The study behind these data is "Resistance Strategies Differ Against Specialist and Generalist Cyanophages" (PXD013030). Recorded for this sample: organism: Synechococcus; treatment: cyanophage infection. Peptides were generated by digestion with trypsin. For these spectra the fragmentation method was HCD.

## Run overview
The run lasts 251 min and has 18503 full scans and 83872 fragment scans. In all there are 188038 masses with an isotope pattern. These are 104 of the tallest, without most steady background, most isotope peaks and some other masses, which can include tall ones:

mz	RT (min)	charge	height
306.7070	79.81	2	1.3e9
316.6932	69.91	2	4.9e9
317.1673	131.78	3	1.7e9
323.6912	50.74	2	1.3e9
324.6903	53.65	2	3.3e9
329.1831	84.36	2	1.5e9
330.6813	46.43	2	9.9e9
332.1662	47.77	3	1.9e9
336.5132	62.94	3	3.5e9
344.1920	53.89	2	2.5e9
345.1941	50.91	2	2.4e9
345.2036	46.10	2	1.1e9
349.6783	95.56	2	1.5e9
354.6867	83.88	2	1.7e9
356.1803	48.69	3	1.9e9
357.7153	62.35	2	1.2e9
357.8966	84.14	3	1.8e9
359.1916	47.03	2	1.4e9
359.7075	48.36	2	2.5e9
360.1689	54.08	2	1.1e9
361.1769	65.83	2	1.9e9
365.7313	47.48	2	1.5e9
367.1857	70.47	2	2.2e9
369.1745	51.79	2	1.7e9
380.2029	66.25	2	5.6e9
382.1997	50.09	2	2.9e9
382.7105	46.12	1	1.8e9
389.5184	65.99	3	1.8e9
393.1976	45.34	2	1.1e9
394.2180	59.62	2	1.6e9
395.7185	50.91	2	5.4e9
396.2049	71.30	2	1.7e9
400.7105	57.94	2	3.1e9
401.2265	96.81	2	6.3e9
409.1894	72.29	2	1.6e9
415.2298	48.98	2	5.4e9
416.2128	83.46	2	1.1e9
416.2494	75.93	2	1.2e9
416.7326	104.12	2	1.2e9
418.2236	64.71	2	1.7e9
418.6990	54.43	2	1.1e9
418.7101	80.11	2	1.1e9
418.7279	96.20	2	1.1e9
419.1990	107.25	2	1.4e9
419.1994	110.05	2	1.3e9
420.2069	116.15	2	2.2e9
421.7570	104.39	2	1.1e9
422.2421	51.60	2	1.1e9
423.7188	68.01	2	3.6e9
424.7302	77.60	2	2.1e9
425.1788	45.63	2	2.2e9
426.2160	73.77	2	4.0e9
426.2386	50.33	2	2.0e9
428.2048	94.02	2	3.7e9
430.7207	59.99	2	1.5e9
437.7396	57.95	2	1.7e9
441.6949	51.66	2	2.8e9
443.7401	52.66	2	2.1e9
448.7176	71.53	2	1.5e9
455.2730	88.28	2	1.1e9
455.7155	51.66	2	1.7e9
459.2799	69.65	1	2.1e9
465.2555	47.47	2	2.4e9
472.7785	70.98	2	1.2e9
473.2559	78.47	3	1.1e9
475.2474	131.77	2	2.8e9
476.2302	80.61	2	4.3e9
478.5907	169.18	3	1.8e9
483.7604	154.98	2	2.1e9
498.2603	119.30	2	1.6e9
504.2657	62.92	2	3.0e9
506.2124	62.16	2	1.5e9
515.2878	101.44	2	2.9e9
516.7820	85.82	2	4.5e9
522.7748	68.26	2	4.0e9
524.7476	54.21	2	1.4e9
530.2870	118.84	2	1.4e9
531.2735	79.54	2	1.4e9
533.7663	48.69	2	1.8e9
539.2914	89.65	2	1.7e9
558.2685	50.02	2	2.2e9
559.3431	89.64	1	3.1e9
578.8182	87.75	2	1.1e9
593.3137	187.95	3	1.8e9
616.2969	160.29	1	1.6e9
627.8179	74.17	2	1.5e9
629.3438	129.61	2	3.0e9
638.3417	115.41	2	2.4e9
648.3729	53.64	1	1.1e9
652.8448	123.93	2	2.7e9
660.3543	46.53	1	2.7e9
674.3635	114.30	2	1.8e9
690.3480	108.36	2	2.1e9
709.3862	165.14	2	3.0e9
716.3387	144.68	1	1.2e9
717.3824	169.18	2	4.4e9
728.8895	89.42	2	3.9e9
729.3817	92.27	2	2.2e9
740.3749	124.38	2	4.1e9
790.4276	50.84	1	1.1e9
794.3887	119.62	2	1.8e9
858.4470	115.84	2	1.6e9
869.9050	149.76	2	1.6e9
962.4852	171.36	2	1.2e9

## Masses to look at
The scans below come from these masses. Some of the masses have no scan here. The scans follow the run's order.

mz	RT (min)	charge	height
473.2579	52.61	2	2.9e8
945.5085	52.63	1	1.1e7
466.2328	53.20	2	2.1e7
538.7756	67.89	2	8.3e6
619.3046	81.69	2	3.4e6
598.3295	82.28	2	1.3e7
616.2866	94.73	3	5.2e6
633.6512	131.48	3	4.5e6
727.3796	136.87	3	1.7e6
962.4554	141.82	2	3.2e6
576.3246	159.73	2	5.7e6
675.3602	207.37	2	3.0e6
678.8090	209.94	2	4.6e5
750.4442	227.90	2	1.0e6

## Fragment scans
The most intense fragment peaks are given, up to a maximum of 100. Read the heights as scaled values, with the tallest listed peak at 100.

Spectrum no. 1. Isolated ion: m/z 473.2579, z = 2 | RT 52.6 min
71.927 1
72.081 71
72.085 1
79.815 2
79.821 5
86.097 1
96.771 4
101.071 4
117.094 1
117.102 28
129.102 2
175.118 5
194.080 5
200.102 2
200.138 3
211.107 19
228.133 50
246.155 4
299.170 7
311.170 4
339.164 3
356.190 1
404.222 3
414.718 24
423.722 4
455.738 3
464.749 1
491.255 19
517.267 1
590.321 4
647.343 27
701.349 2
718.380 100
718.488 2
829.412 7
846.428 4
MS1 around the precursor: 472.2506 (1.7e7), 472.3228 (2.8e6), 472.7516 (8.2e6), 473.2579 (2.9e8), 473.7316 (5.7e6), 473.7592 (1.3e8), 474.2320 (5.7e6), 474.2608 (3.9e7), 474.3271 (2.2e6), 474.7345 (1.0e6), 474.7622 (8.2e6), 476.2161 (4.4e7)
Top candidate: VQAGVSTQR, probability 99%
Fragment matches: 175.118 y1; 404.222 y3; 491.255 y4; 590.321 y5; 647.343 y6; 718.380 y7; 423.722 y8++; 228.133 b2; 299.170 b3; 356.190 b4; 701.349 y7-NH3; 829.412 y8-NH3; 414.718 y8-H2O++; 211.107 b2-NH3; 339.164 b4-NH3; 200.138 a2; 200.102 internal QA; 72.081 imm. V; 101.071 imm. Q

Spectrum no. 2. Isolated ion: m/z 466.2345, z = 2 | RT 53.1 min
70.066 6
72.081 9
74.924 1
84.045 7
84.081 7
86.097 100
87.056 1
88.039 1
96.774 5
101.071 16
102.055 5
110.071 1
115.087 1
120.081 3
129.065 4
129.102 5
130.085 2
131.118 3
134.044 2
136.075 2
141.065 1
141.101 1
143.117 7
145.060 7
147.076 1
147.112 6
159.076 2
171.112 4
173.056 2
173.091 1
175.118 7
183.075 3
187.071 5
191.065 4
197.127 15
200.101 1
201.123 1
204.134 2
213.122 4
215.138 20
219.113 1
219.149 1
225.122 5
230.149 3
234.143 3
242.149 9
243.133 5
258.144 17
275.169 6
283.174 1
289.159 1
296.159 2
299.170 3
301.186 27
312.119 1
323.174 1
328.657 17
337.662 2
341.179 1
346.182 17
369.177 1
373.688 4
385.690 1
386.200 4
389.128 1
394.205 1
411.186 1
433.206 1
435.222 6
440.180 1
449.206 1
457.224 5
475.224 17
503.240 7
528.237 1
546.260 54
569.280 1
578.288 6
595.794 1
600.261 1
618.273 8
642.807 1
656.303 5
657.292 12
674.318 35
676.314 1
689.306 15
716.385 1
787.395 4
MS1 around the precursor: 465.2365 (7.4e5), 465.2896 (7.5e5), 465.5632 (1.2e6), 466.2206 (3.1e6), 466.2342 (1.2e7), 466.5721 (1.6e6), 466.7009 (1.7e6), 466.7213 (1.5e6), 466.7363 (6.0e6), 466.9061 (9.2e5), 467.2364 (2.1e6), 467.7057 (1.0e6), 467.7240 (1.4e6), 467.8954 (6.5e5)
Top candidate: SGLQAEGNR, probability 99%
Fragment matches: 175.118 y1; 289.159 y2; 346.182 y3; 475.224 y4; 546.260 y5; 674.318 y6; 337.662 y6++; 787.395 y7; 394.205 y7++; 145.060 b2; 258.144 b3; 386.200 b4; 656.303 y6-H2O; 657.292 y6-NH3; 328.657 y6-H2O++; 385.690 y7-NH3++; 369.177 b4-NH3; 230.149 a3; 457.224 precursor-H2O++; 143.117 internal GL-CO; 159.076 internal EG-CO; 171.112 internal GL; 187.071 internal EG; 200.101 internal QA; 242.149 internal LQ; 299.170 internal GLQ; 84.045 imm. E-H2O; 86.097 imm. L/I; 87.056 imm. N; 101.071 imm. Q; 102.055 imm. E
Probable co-eluting peptide: EIADSDPGK, 2+, precursor 466.22. Ions: 147.112 y1; 204.134 y2; 243.133 b2; 301.186 y3; 503.240 y5; 618.273 y6; 689.306 y7

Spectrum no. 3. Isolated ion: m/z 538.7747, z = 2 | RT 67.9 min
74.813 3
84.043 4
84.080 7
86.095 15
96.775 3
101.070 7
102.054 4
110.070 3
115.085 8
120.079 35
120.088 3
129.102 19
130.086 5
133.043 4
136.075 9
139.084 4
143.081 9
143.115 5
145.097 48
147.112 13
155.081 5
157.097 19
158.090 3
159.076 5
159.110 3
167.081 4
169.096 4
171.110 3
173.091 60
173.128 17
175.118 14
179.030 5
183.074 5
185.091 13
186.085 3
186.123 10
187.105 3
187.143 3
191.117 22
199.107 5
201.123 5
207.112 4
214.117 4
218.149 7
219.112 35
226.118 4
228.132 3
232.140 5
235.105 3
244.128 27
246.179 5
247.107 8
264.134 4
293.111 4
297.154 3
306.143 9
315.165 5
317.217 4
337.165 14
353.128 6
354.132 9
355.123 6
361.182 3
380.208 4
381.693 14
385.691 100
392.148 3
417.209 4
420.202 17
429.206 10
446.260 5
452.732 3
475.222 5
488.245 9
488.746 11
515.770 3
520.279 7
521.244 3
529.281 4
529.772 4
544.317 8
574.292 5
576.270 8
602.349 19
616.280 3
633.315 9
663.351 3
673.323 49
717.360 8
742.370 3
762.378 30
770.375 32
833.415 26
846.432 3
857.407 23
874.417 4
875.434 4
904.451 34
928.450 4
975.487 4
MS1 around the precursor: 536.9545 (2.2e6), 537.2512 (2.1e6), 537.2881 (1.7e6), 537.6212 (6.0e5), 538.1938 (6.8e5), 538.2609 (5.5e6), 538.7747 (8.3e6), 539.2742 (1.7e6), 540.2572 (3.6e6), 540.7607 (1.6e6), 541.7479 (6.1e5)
Top candidate: TAAAC(+57.02)GVEVAK, probability 99%
Fragment matches: 147.112 y1; 218.149 y2; 317.217 y3; 446.260 y4; 602.349 y6; 762.378 y7; 381.693 y7++; 833.415 y8; 417.209 y8++; 904.451 y9; 452.732 y9++; 975.487 y10; 488.245 y10++; 173.091 b2; 244.128 b3; 315.165 b4; 129.102 y1-H2O; 130.086 y1-NH3; 201.123 y2-NH3; 155.081 b2-H2O; 226.118 b3-H2O; 297.154 b4-H2O; 145.097 a2; 529.772 precursor-H2O++; 214.117 internal AAA; 84.043 imm. E-H2O; 84.080 imm. K-NH3; 102.054 imm. E; 133.043 imm. C(cam); 488.746 y10++ M+1

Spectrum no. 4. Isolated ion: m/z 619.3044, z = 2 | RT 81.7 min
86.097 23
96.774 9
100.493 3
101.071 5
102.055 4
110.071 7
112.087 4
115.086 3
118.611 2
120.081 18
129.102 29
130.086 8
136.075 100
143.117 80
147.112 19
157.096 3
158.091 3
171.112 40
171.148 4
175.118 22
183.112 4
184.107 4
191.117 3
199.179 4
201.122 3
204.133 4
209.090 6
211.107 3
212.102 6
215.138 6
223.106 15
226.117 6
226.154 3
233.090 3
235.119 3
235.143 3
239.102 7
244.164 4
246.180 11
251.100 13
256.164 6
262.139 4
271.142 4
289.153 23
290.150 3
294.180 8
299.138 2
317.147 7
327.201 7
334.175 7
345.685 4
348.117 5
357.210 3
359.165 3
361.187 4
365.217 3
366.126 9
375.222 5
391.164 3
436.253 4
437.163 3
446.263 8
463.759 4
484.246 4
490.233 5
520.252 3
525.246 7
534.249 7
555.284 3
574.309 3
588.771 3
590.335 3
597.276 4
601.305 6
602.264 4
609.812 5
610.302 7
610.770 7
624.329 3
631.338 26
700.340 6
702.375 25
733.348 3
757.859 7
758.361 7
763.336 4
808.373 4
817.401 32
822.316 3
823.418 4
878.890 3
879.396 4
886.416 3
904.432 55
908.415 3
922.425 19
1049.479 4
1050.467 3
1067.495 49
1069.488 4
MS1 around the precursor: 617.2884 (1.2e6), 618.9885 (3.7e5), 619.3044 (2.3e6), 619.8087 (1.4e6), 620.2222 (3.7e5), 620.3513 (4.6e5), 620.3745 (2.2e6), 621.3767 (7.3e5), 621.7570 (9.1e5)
Top candidate: AVYSDAGQAEVK, probability 99%
Fragment matches: 147.112 y1; 246.180 y2; 375.222 y3; 446.263 y4; 631.338 y6; 702.375 y7; 817.401 y8; 904.432 y9; 1067.495 y10; 534.249 y10++; 171.112 b2; 334.175 b3; 129.102 y1-H2O; 130.086 y1-NH3; 357.210 y3-H2O; 886.416 y9-H2O; 1049.479 y10-H2O; 1050.467 y10-NH3; 525.246 y10-H2O++; 143.117 a2; 610.302 precursor-H2O++; 223.106 internal YS-CO; 233.090 internal YS-H2O; 251.100 internal YS; 348.117 internal YSD-H2O; 366.126 internal YSD; 437.163 internal YSDA; 101.071 imm. Q; 102.055 imm. E; 136.075 imm. Y

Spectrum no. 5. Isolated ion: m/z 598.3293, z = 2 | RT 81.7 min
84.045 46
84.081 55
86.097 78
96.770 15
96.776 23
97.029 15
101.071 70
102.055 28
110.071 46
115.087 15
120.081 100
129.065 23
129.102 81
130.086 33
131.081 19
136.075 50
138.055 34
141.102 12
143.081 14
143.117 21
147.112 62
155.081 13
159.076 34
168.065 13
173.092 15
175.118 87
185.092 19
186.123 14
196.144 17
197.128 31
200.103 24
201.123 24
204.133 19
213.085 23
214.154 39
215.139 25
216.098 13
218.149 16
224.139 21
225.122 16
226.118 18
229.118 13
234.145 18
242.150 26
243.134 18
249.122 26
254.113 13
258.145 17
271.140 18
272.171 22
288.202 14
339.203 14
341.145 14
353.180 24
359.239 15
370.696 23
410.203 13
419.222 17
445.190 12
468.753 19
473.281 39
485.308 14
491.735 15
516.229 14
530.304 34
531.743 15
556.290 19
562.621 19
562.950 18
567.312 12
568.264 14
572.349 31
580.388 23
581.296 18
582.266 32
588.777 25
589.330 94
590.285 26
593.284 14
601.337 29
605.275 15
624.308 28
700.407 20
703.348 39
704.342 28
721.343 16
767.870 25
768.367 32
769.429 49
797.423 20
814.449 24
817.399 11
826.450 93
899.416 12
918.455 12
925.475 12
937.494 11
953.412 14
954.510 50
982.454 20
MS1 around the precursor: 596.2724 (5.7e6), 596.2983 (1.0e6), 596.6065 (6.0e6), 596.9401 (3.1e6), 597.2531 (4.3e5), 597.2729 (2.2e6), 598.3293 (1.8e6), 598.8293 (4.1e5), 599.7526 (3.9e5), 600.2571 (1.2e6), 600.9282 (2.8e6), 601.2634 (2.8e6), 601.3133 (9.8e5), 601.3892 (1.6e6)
Top candidate: QLQGPAAAQGVR, probability 99%
Fragment matches: 175.118 y1; 530.304 y5; 601.337 y6; 769.429 y8; 826.450 y9; 954.510 y10; 242.150 b2; 224.139 b2-H2O; 225.122 b2-NH3; 353.180 b3-NH3; 410.203 b4-NH3; 101.071 a1; 214.154 a2; 589.330 precursor-H2O++; 226.118 internal GPA; 271.140 internal AAQ; 84.045 imm. Q-NH3; 86.097 imm. L/I

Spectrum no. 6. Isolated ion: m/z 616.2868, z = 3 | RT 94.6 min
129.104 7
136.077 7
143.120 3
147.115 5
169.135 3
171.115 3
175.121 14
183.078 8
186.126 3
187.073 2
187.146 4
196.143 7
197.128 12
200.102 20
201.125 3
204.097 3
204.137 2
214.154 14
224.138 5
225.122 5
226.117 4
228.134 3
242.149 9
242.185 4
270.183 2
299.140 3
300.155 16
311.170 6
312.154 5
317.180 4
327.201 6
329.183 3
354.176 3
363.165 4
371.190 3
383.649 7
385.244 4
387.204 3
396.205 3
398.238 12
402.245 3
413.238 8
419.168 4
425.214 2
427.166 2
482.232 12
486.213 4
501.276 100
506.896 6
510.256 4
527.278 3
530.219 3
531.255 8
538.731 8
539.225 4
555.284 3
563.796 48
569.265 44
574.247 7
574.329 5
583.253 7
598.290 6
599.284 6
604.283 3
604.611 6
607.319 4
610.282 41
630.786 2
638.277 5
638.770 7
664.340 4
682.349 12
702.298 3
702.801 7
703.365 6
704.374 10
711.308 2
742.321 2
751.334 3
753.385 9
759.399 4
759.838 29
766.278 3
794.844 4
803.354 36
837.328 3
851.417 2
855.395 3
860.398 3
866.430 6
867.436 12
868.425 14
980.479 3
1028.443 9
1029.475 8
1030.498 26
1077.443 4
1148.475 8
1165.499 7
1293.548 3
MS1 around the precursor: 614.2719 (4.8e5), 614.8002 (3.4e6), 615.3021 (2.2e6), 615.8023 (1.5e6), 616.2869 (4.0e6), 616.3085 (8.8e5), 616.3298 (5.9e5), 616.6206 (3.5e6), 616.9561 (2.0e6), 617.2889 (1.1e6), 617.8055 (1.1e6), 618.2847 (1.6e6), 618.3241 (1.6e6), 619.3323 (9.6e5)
Top candidate: QLSPQQHC(+57.02)DAISGSYR, probability 99%
Fragment matches: 175.121 y1; 425.214 y3; 482.232 y4; 569.265 y5; 753.385 y7; 1028.443 y9; 1293.548 y11; 711.308 y12++; 759.838 y13++; 506.896 y13+++; 803.354 y14++; 242.149 b2; 329.183 b3; 682.349 b6; 1165.499 b10; 583.253 b10++; 638.277 y11-H2O++; 638.770 y11-NH3++; 702.801 y12-NH3++; 794.844 y14-NH3++; 224.138 b2-H2O; 225.122 b2-NH3; 311.170 b3-H2O; 312.154 b3-NH3; 664.340 b6-H2O; 1077.443 b9-NH3; 538.731 b9-H2O++; 539.225 b9-NH3++; 1148.475 b10-NH3; 574.247 b10-H2O++; 630.786 b11-H2O++; 214.154 a2; 610.282 precursor-H2O+++; 226.117 internal PQ; 300.155 internal DAI; 354.176 internal PQQ; 136.077 imm. Y

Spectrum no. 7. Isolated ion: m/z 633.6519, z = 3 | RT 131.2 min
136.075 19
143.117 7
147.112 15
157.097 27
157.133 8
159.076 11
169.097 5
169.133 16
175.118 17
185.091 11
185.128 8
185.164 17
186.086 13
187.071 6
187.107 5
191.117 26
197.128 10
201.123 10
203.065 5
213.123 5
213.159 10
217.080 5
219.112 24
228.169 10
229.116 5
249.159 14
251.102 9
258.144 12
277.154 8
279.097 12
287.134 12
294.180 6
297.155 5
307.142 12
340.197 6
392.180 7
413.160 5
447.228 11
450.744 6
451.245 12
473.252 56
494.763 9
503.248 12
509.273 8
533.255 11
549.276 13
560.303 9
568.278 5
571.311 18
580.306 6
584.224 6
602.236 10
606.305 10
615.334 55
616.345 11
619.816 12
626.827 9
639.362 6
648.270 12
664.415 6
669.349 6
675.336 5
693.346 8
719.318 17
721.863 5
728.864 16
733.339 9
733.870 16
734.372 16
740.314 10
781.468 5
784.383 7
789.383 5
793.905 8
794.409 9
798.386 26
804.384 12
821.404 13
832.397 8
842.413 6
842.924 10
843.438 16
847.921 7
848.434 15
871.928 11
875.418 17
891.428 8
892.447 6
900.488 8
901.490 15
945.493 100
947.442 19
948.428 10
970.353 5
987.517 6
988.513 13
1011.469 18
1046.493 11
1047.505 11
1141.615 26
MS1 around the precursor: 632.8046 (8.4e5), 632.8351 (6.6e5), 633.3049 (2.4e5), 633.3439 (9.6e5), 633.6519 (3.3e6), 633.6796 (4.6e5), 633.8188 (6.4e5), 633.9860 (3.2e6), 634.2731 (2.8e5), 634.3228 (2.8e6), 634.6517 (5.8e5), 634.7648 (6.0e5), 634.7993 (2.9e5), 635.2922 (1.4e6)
Top candidate: GVTGQADEPVPGK(+57.02)WIC(+57.02)K, probability 75%
Fragment matches: 147.112 y1; 307.142 y2; 606.305 y4; 848.434 y6; 945.493 y7; 473.252 y7++; 1141.615 y9; 571.311 y9++; 693.346 y11++; 728.864 y12++; 821.404 y14++; 871.928 y15++; 157.097 b2; 258.144 b3; 626.827 y10-H2O++; 784.383 y13-NH3++; 297.155 b4-H2O; 740.314 b8-H2O; 287.134 internal TGQ; 294.180 internal PVP; 340.197 internal PGK(+57.02); 639.362 internal PGK(+57.02)WI

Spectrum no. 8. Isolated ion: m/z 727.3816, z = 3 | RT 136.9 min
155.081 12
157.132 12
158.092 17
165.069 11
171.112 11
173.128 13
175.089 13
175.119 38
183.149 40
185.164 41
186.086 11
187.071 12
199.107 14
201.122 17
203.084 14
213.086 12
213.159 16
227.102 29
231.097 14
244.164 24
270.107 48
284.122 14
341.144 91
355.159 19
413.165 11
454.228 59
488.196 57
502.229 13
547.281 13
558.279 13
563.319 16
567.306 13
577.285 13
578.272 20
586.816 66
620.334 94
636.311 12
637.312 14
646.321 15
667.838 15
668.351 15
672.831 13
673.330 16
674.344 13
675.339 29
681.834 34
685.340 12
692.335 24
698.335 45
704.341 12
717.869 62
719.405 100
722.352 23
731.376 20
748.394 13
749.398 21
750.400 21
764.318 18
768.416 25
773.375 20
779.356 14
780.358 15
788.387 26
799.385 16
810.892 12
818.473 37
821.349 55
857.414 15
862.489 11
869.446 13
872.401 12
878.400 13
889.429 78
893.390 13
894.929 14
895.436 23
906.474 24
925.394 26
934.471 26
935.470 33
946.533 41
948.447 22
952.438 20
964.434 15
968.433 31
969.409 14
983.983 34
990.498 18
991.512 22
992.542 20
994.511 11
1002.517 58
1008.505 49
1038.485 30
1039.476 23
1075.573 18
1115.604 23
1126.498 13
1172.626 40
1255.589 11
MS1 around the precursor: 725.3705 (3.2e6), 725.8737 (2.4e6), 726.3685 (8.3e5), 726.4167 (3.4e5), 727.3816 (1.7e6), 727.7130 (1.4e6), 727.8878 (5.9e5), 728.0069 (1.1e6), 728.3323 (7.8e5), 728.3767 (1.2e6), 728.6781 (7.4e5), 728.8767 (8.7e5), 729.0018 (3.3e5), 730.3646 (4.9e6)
Top candidate: NAN(+0.98)HKLDTLPEGAVVGTSSLR, probability 70%; or N(+0.98)ANHKLDTLPEGAVVGTSSLR, probability 20%
These differ only in where the modification sits.
Fragment matches under the best match: 175.119 y1; 563.319 y5; 620.334 y6; 719.405 y7; 818.473 y8; 946.533 y10; 1075.573 y11; 1172.626 y12; 586.816 y12++; 186.086 b2; 895.436 b8; 1008.505 b9; 646.321 b12++; 681.834 b13++; 731.376 b14++; 878.400 b8-NH3; 990.498 b9-H2O; 637.312 b12-H2O++; 672.831 b13-H2O++; 673.330 b13-NH3++; 994.511 b20-H2O++; 158.092 a2; 284.122 internal PEG; 355.159 internal PEGA; 454.228 internal PEGAV

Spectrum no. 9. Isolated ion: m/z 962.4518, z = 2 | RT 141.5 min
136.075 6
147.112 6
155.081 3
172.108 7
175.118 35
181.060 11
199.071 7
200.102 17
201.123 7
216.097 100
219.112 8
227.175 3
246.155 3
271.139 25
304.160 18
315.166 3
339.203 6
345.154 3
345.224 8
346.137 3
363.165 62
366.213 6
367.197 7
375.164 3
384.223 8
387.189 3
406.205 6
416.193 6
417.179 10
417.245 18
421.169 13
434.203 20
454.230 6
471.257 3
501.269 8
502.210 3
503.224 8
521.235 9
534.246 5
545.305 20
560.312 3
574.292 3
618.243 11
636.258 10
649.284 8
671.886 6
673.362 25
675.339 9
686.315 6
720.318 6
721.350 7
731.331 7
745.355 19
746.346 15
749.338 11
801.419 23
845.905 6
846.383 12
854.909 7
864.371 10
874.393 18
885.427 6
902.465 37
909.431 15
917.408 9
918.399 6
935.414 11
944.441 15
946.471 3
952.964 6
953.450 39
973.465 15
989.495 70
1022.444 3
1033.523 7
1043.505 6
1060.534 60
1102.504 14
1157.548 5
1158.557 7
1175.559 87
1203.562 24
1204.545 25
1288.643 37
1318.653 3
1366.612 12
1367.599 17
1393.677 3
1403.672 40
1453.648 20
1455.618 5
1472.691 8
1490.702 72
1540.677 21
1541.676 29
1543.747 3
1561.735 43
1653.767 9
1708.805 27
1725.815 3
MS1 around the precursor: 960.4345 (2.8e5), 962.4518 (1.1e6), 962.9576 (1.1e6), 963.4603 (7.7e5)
Top candidate: SQFASDLDASTQQQLER, probability 99%
Fragment matches: 175.118 y1; 304.160 y2; 417.245 y3; 545.305 y4; 673.362 y5; 801.419 y6; 902.465 y7; 989.495 y8; 1060.534 y9; 1175.559 y10; 1288.643 y11; 1403.672 y12; 1490.702 y13; 1561.735 y14; 1708.805 y15; 854.909 y15++; 216.097 b2; 363.165 b3; 434.203 b4; 521.235 b5; 636.258 b6; 749.338 b7; 864.371 b8; 935.414 b9; 1022.444 b10; 1043.505 y9-NH3; 1157.548 y10-H2O; 1472.691 y13-H2O; 845.905 y15-H2O++; 199.071 b2-NH3; 345.154 b3-H2O; 346.137 b3-NH3; 416.193 b4-H2O; 417.179 b4-NH3; 503.224 b5-H2O; 618.243 b6-H2O; 731.331 b7-H2O; 406.205 a4; 721.350 a7; 953.450 precursor-H2O++; 219.112 internal FA; 387.189 internal ASDL; 421.169 internal FASD; 1158.557 y10-H2O M+1

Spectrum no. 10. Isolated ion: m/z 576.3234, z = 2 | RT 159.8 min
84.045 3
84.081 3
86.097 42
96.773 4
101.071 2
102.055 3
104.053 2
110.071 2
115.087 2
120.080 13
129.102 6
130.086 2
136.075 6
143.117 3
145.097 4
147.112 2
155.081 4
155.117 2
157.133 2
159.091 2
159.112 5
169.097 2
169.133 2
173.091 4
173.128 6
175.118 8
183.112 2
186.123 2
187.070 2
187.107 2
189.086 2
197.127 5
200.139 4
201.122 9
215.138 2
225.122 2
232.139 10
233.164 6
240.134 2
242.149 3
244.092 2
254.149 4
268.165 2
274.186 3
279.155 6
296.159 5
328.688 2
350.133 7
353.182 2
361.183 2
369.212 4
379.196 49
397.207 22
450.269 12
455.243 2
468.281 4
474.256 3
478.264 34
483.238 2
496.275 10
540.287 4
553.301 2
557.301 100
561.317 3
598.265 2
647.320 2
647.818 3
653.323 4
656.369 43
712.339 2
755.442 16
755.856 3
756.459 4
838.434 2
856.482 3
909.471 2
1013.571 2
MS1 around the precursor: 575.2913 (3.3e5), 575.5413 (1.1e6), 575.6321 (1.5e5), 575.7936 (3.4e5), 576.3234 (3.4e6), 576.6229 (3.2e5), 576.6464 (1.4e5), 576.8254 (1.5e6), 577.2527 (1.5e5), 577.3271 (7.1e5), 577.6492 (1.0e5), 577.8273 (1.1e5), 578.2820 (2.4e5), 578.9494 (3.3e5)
Top candidate: (-17.03)-QLATVVPVEGR, probability 99%
Fragment matches: 175.118 y1; 232.139 y2; 361.183 y3; 557.301 y5; 279.155 y5++; 656.369 y6; 328.688 y6++; 755.442 y7; 856.482 y8; 225.122 b2; 296.159 b3; 397.207 b4; 496.275 b5; 379.196 b4-H2O; 478.264 b5-H2O; 84.045 a1; 197.127 a2; 268.165 a3; 369.212 a4; 468.281 a5; 145.097 internal AT-CO; 155.081 internal AT-H2O; 173.091 internal AT; 173.128 internal TV-CO; 183.112 internal TV-H2O; 187.070 internal EG; 201.122 internal TV; 86.097 imm. L/I; 101.071 imm. Q; 102.055 imm. E

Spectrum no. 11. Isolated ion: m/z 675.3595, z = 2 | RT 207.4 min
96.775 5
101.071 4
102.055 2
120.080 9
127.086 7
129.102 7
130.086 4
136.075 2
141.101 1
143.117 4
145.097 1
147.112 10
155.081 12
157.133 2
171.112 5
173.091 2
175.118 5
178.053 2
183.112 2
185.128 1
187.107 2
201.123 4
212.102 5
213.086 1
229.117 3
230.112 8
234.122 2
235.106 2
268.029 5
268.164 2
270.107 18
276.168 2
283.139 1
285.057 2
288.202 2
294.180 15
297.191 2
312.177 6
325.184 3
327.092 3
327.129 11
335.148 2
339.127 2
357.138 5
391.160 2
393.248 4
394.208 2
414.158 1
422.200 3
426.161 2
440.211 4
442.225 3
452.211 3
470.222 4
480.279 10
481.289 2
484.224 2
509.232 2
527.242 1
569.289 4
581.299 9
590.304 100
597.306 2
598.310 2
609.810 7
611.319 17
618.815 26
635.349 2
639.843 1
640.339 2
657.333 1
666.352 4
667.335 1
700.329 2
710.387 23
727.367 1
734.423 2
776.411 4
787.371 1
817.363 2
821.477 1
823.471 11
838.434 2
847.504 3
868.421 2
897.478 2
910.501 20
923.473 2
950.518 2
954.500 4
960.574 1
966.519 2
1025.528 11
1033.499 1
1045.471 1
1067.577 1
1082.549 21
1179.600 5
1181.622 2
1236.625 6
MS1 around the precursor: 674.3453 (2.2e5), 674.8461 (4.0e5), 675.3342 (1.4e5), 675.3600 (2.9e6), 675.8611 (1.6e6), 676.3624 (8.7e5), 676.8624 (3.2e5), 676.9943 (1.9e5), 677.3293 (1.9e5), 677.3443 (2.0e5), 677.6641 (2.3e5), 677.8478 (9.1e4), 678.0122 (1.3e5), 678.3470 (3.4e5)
Top candidate: LGPGDSLVMSVFK, probability 99%
Fragment matches: 147.112 y1; 294.180 y2; 393.248 y3; 480.279 y4; 611.319 y5; 710.387 y6; 823.471 y7; 910.501 y8; 1025.528 y9; 1082.549 y10; 1179.600 y11; 590.304 y11++; 1236.625 y12; 618.815 y12++; 171.112 b2; 268.164 b3; 325.184 b4; 440.211 b5; 527.242 b6; 129.102 y1-H2O; 130.086 y1-NH3; 276.168 y2-H2O; 581.299 y11-H2O++; 609.810 y12-H2O++; 422.200 b5-H2O; 509.232 b6-H2O; 143.117 a2; 297.191 a4; 666.352 precursor-H2O++; 127.086 internal GP-CO; 155.081 internal GP; 183.112 internal SL-H2O; 187.107 internal SV; 201.123 internal SL; 212.102 internal GPG; 270.107 internal PGD; 327.129 internal GPGD; 357.138 internal PGDS; 470.222 internal PGDSL; 569.289 internal PGDSLV; 120.080 imm. F

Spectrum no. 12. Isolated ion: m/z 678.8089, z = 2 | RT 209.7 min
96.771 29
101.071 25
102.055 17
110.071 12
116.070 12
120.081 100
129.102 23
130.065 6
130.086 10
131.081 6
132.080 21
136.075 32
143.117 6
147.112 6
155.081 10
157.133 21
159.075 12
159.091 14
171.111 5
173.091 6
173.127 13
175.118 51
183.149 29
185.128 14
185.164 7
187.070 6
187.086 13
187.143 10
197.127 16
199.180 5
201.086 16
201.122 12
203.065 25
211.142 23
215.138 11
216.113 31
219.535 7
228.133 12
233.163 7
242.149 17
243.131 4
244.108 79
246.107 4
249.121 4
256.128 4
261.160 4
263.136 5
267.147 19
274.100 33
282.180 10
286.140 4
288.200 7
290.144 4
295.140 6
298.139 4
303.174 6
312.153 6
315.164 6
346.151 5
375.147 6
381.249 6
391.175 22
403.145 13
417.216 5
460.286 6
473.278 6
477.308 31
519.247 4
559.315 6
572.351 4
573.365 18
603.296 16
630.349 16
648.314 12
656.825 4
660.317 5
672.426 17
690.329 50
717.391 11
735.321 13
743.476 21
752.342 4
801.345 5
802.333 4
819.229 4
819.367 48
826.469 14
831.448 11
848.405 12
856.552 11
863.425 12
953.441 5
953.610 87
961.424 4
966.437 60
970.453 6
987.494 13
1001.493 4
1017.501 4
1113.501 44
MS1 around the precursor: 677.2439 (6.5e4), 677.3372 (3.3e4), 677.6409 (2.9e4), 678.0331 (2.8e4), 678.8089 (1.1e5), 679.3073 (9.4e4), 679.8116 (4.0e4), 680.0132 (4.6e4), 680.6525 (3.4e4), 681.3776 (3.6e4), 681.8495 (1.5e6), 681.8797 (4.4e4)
Top candidate: GWFFESWNQR, probability 99%
Fragment matches: 175.118 y1; 303.174 y2; 417.216 y3; 603.296 y4; 690.329 y5; 819.367 y6; 966.437 y7; 1113.501 y8; 244.108 b2; 391.175 b3; 801.345 y6-H2O; 802.333 y6-NH3; 216.113 a2; 101.071 imm. Q; 102.055 imm. E; 120.081 imm. F; 159.091 imm. W

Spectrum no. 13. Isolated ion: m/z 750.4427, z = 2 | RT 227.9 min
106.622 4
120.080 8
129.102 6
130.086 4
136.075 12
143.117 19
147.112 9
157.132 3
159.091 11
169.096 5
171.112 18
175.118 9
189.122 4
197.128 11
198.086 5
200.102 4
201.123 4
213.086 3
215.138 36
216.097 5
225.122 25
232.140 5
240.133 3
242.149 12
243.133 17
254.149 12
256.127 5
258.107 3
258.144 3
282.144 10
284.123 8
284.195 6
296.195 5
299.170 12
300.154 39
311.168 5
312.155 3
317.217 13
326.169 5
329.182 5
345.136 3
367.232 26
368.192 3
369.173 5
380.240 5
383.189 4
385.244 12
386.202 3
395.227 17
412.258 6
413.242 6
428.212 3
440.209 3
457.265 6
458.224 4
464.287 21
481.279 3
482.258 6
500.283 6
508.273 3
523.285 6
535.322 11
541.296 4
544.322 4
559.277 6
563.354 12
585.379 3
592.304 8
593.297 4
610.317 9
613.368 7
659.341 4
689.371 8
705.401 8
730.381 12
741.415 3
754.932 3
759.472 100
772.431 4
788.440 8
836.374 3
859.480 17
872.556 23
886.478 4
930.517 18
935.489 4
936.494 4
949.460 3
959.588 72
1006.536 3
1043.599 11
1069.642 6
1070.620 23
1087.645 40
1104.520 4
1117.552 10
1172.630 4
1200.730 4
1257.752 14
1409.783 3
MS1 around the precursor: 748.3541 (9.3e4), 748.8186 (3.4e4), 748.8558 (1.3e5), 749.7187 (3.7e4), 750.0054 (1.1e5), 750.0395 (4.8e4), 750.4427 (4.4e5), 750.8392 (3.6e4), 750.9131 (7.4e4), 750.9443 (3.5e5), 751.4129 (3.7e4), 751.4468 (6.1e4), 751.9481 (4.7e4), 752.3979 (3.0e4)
Top candidate: ELGLQSLPVVFGIK, probability 99%
Fragment matches: 147.112 y1; 317.217 y3; 464.287 y4; 563.354 y5; 759.472 y7; 380.240 y7++; 872.556 y8; 959.588 y9; 1087.645 y10; 544.322 y10++; 1200.730 y11; 1257.752 y12; 243.133 b2; 300.154 b3; 413.242 b4; 541.296 b5; 741.415 b7; 129.102 y1-H2O; 130.086 y1-NH3; 1069.642 y10-H2O; 1070.620 y10-NH3; 535.322 y10-H2O++; 225.122 b2-H2O; 282.144 b3-H2O; 395.227 b4-H2O; 523.285 b5-H2O; 610.317 b6-H2O; 215.138 a2; 385.244 a4; 143.117 internal LG-CO; 171.112 internal LG; 197.128 internal PV; 198.086 internal QS-H2O; 201.123 internal SL; 216.097 internal QS; 242.149 internal LQ; 284.195 internal LGL; 296.195 internal PVV; 299.170 internal GLQ; 311.168 internal LQS-H2O; 329.182 internal LQS; 386.202 internal GLQS; 500.283 internal PVVFG; 613.368 internal PVVFGI; 120.080 imm. F

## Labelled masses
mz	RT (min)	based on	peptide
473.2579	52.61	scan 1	VQAGVSTQR
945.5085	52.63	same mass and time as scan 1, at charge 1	VQAGVSTQR
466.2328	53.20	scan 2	SGLQAEGNR
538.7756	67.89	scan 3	TAAAC(+57.02)GVEVAK
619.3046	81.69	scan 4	AVYSDAGQAEVK
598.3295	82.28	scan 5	QLQGPAAAQGVR
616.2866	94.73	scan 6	QLSPQQHC(+57.02)DAISGSYR
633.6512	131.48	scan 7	GVTGQADEPVPGK(+57.02)WIC(+57.02)K (uncertain)
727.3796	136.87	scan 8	NAN(+0.98)HKLDTLPEGAVVGTSSLR (site uncertain)
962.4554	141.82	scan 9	SQFASDLDASTQQQLER
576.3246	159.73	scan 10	(-17.03)-QLATVVPVEGR
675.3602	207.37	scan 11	LGPGDSLVMSVFK
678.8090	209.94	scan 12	GWFFESWNQR
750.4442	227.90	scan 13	ELGLQSLPVVFGIK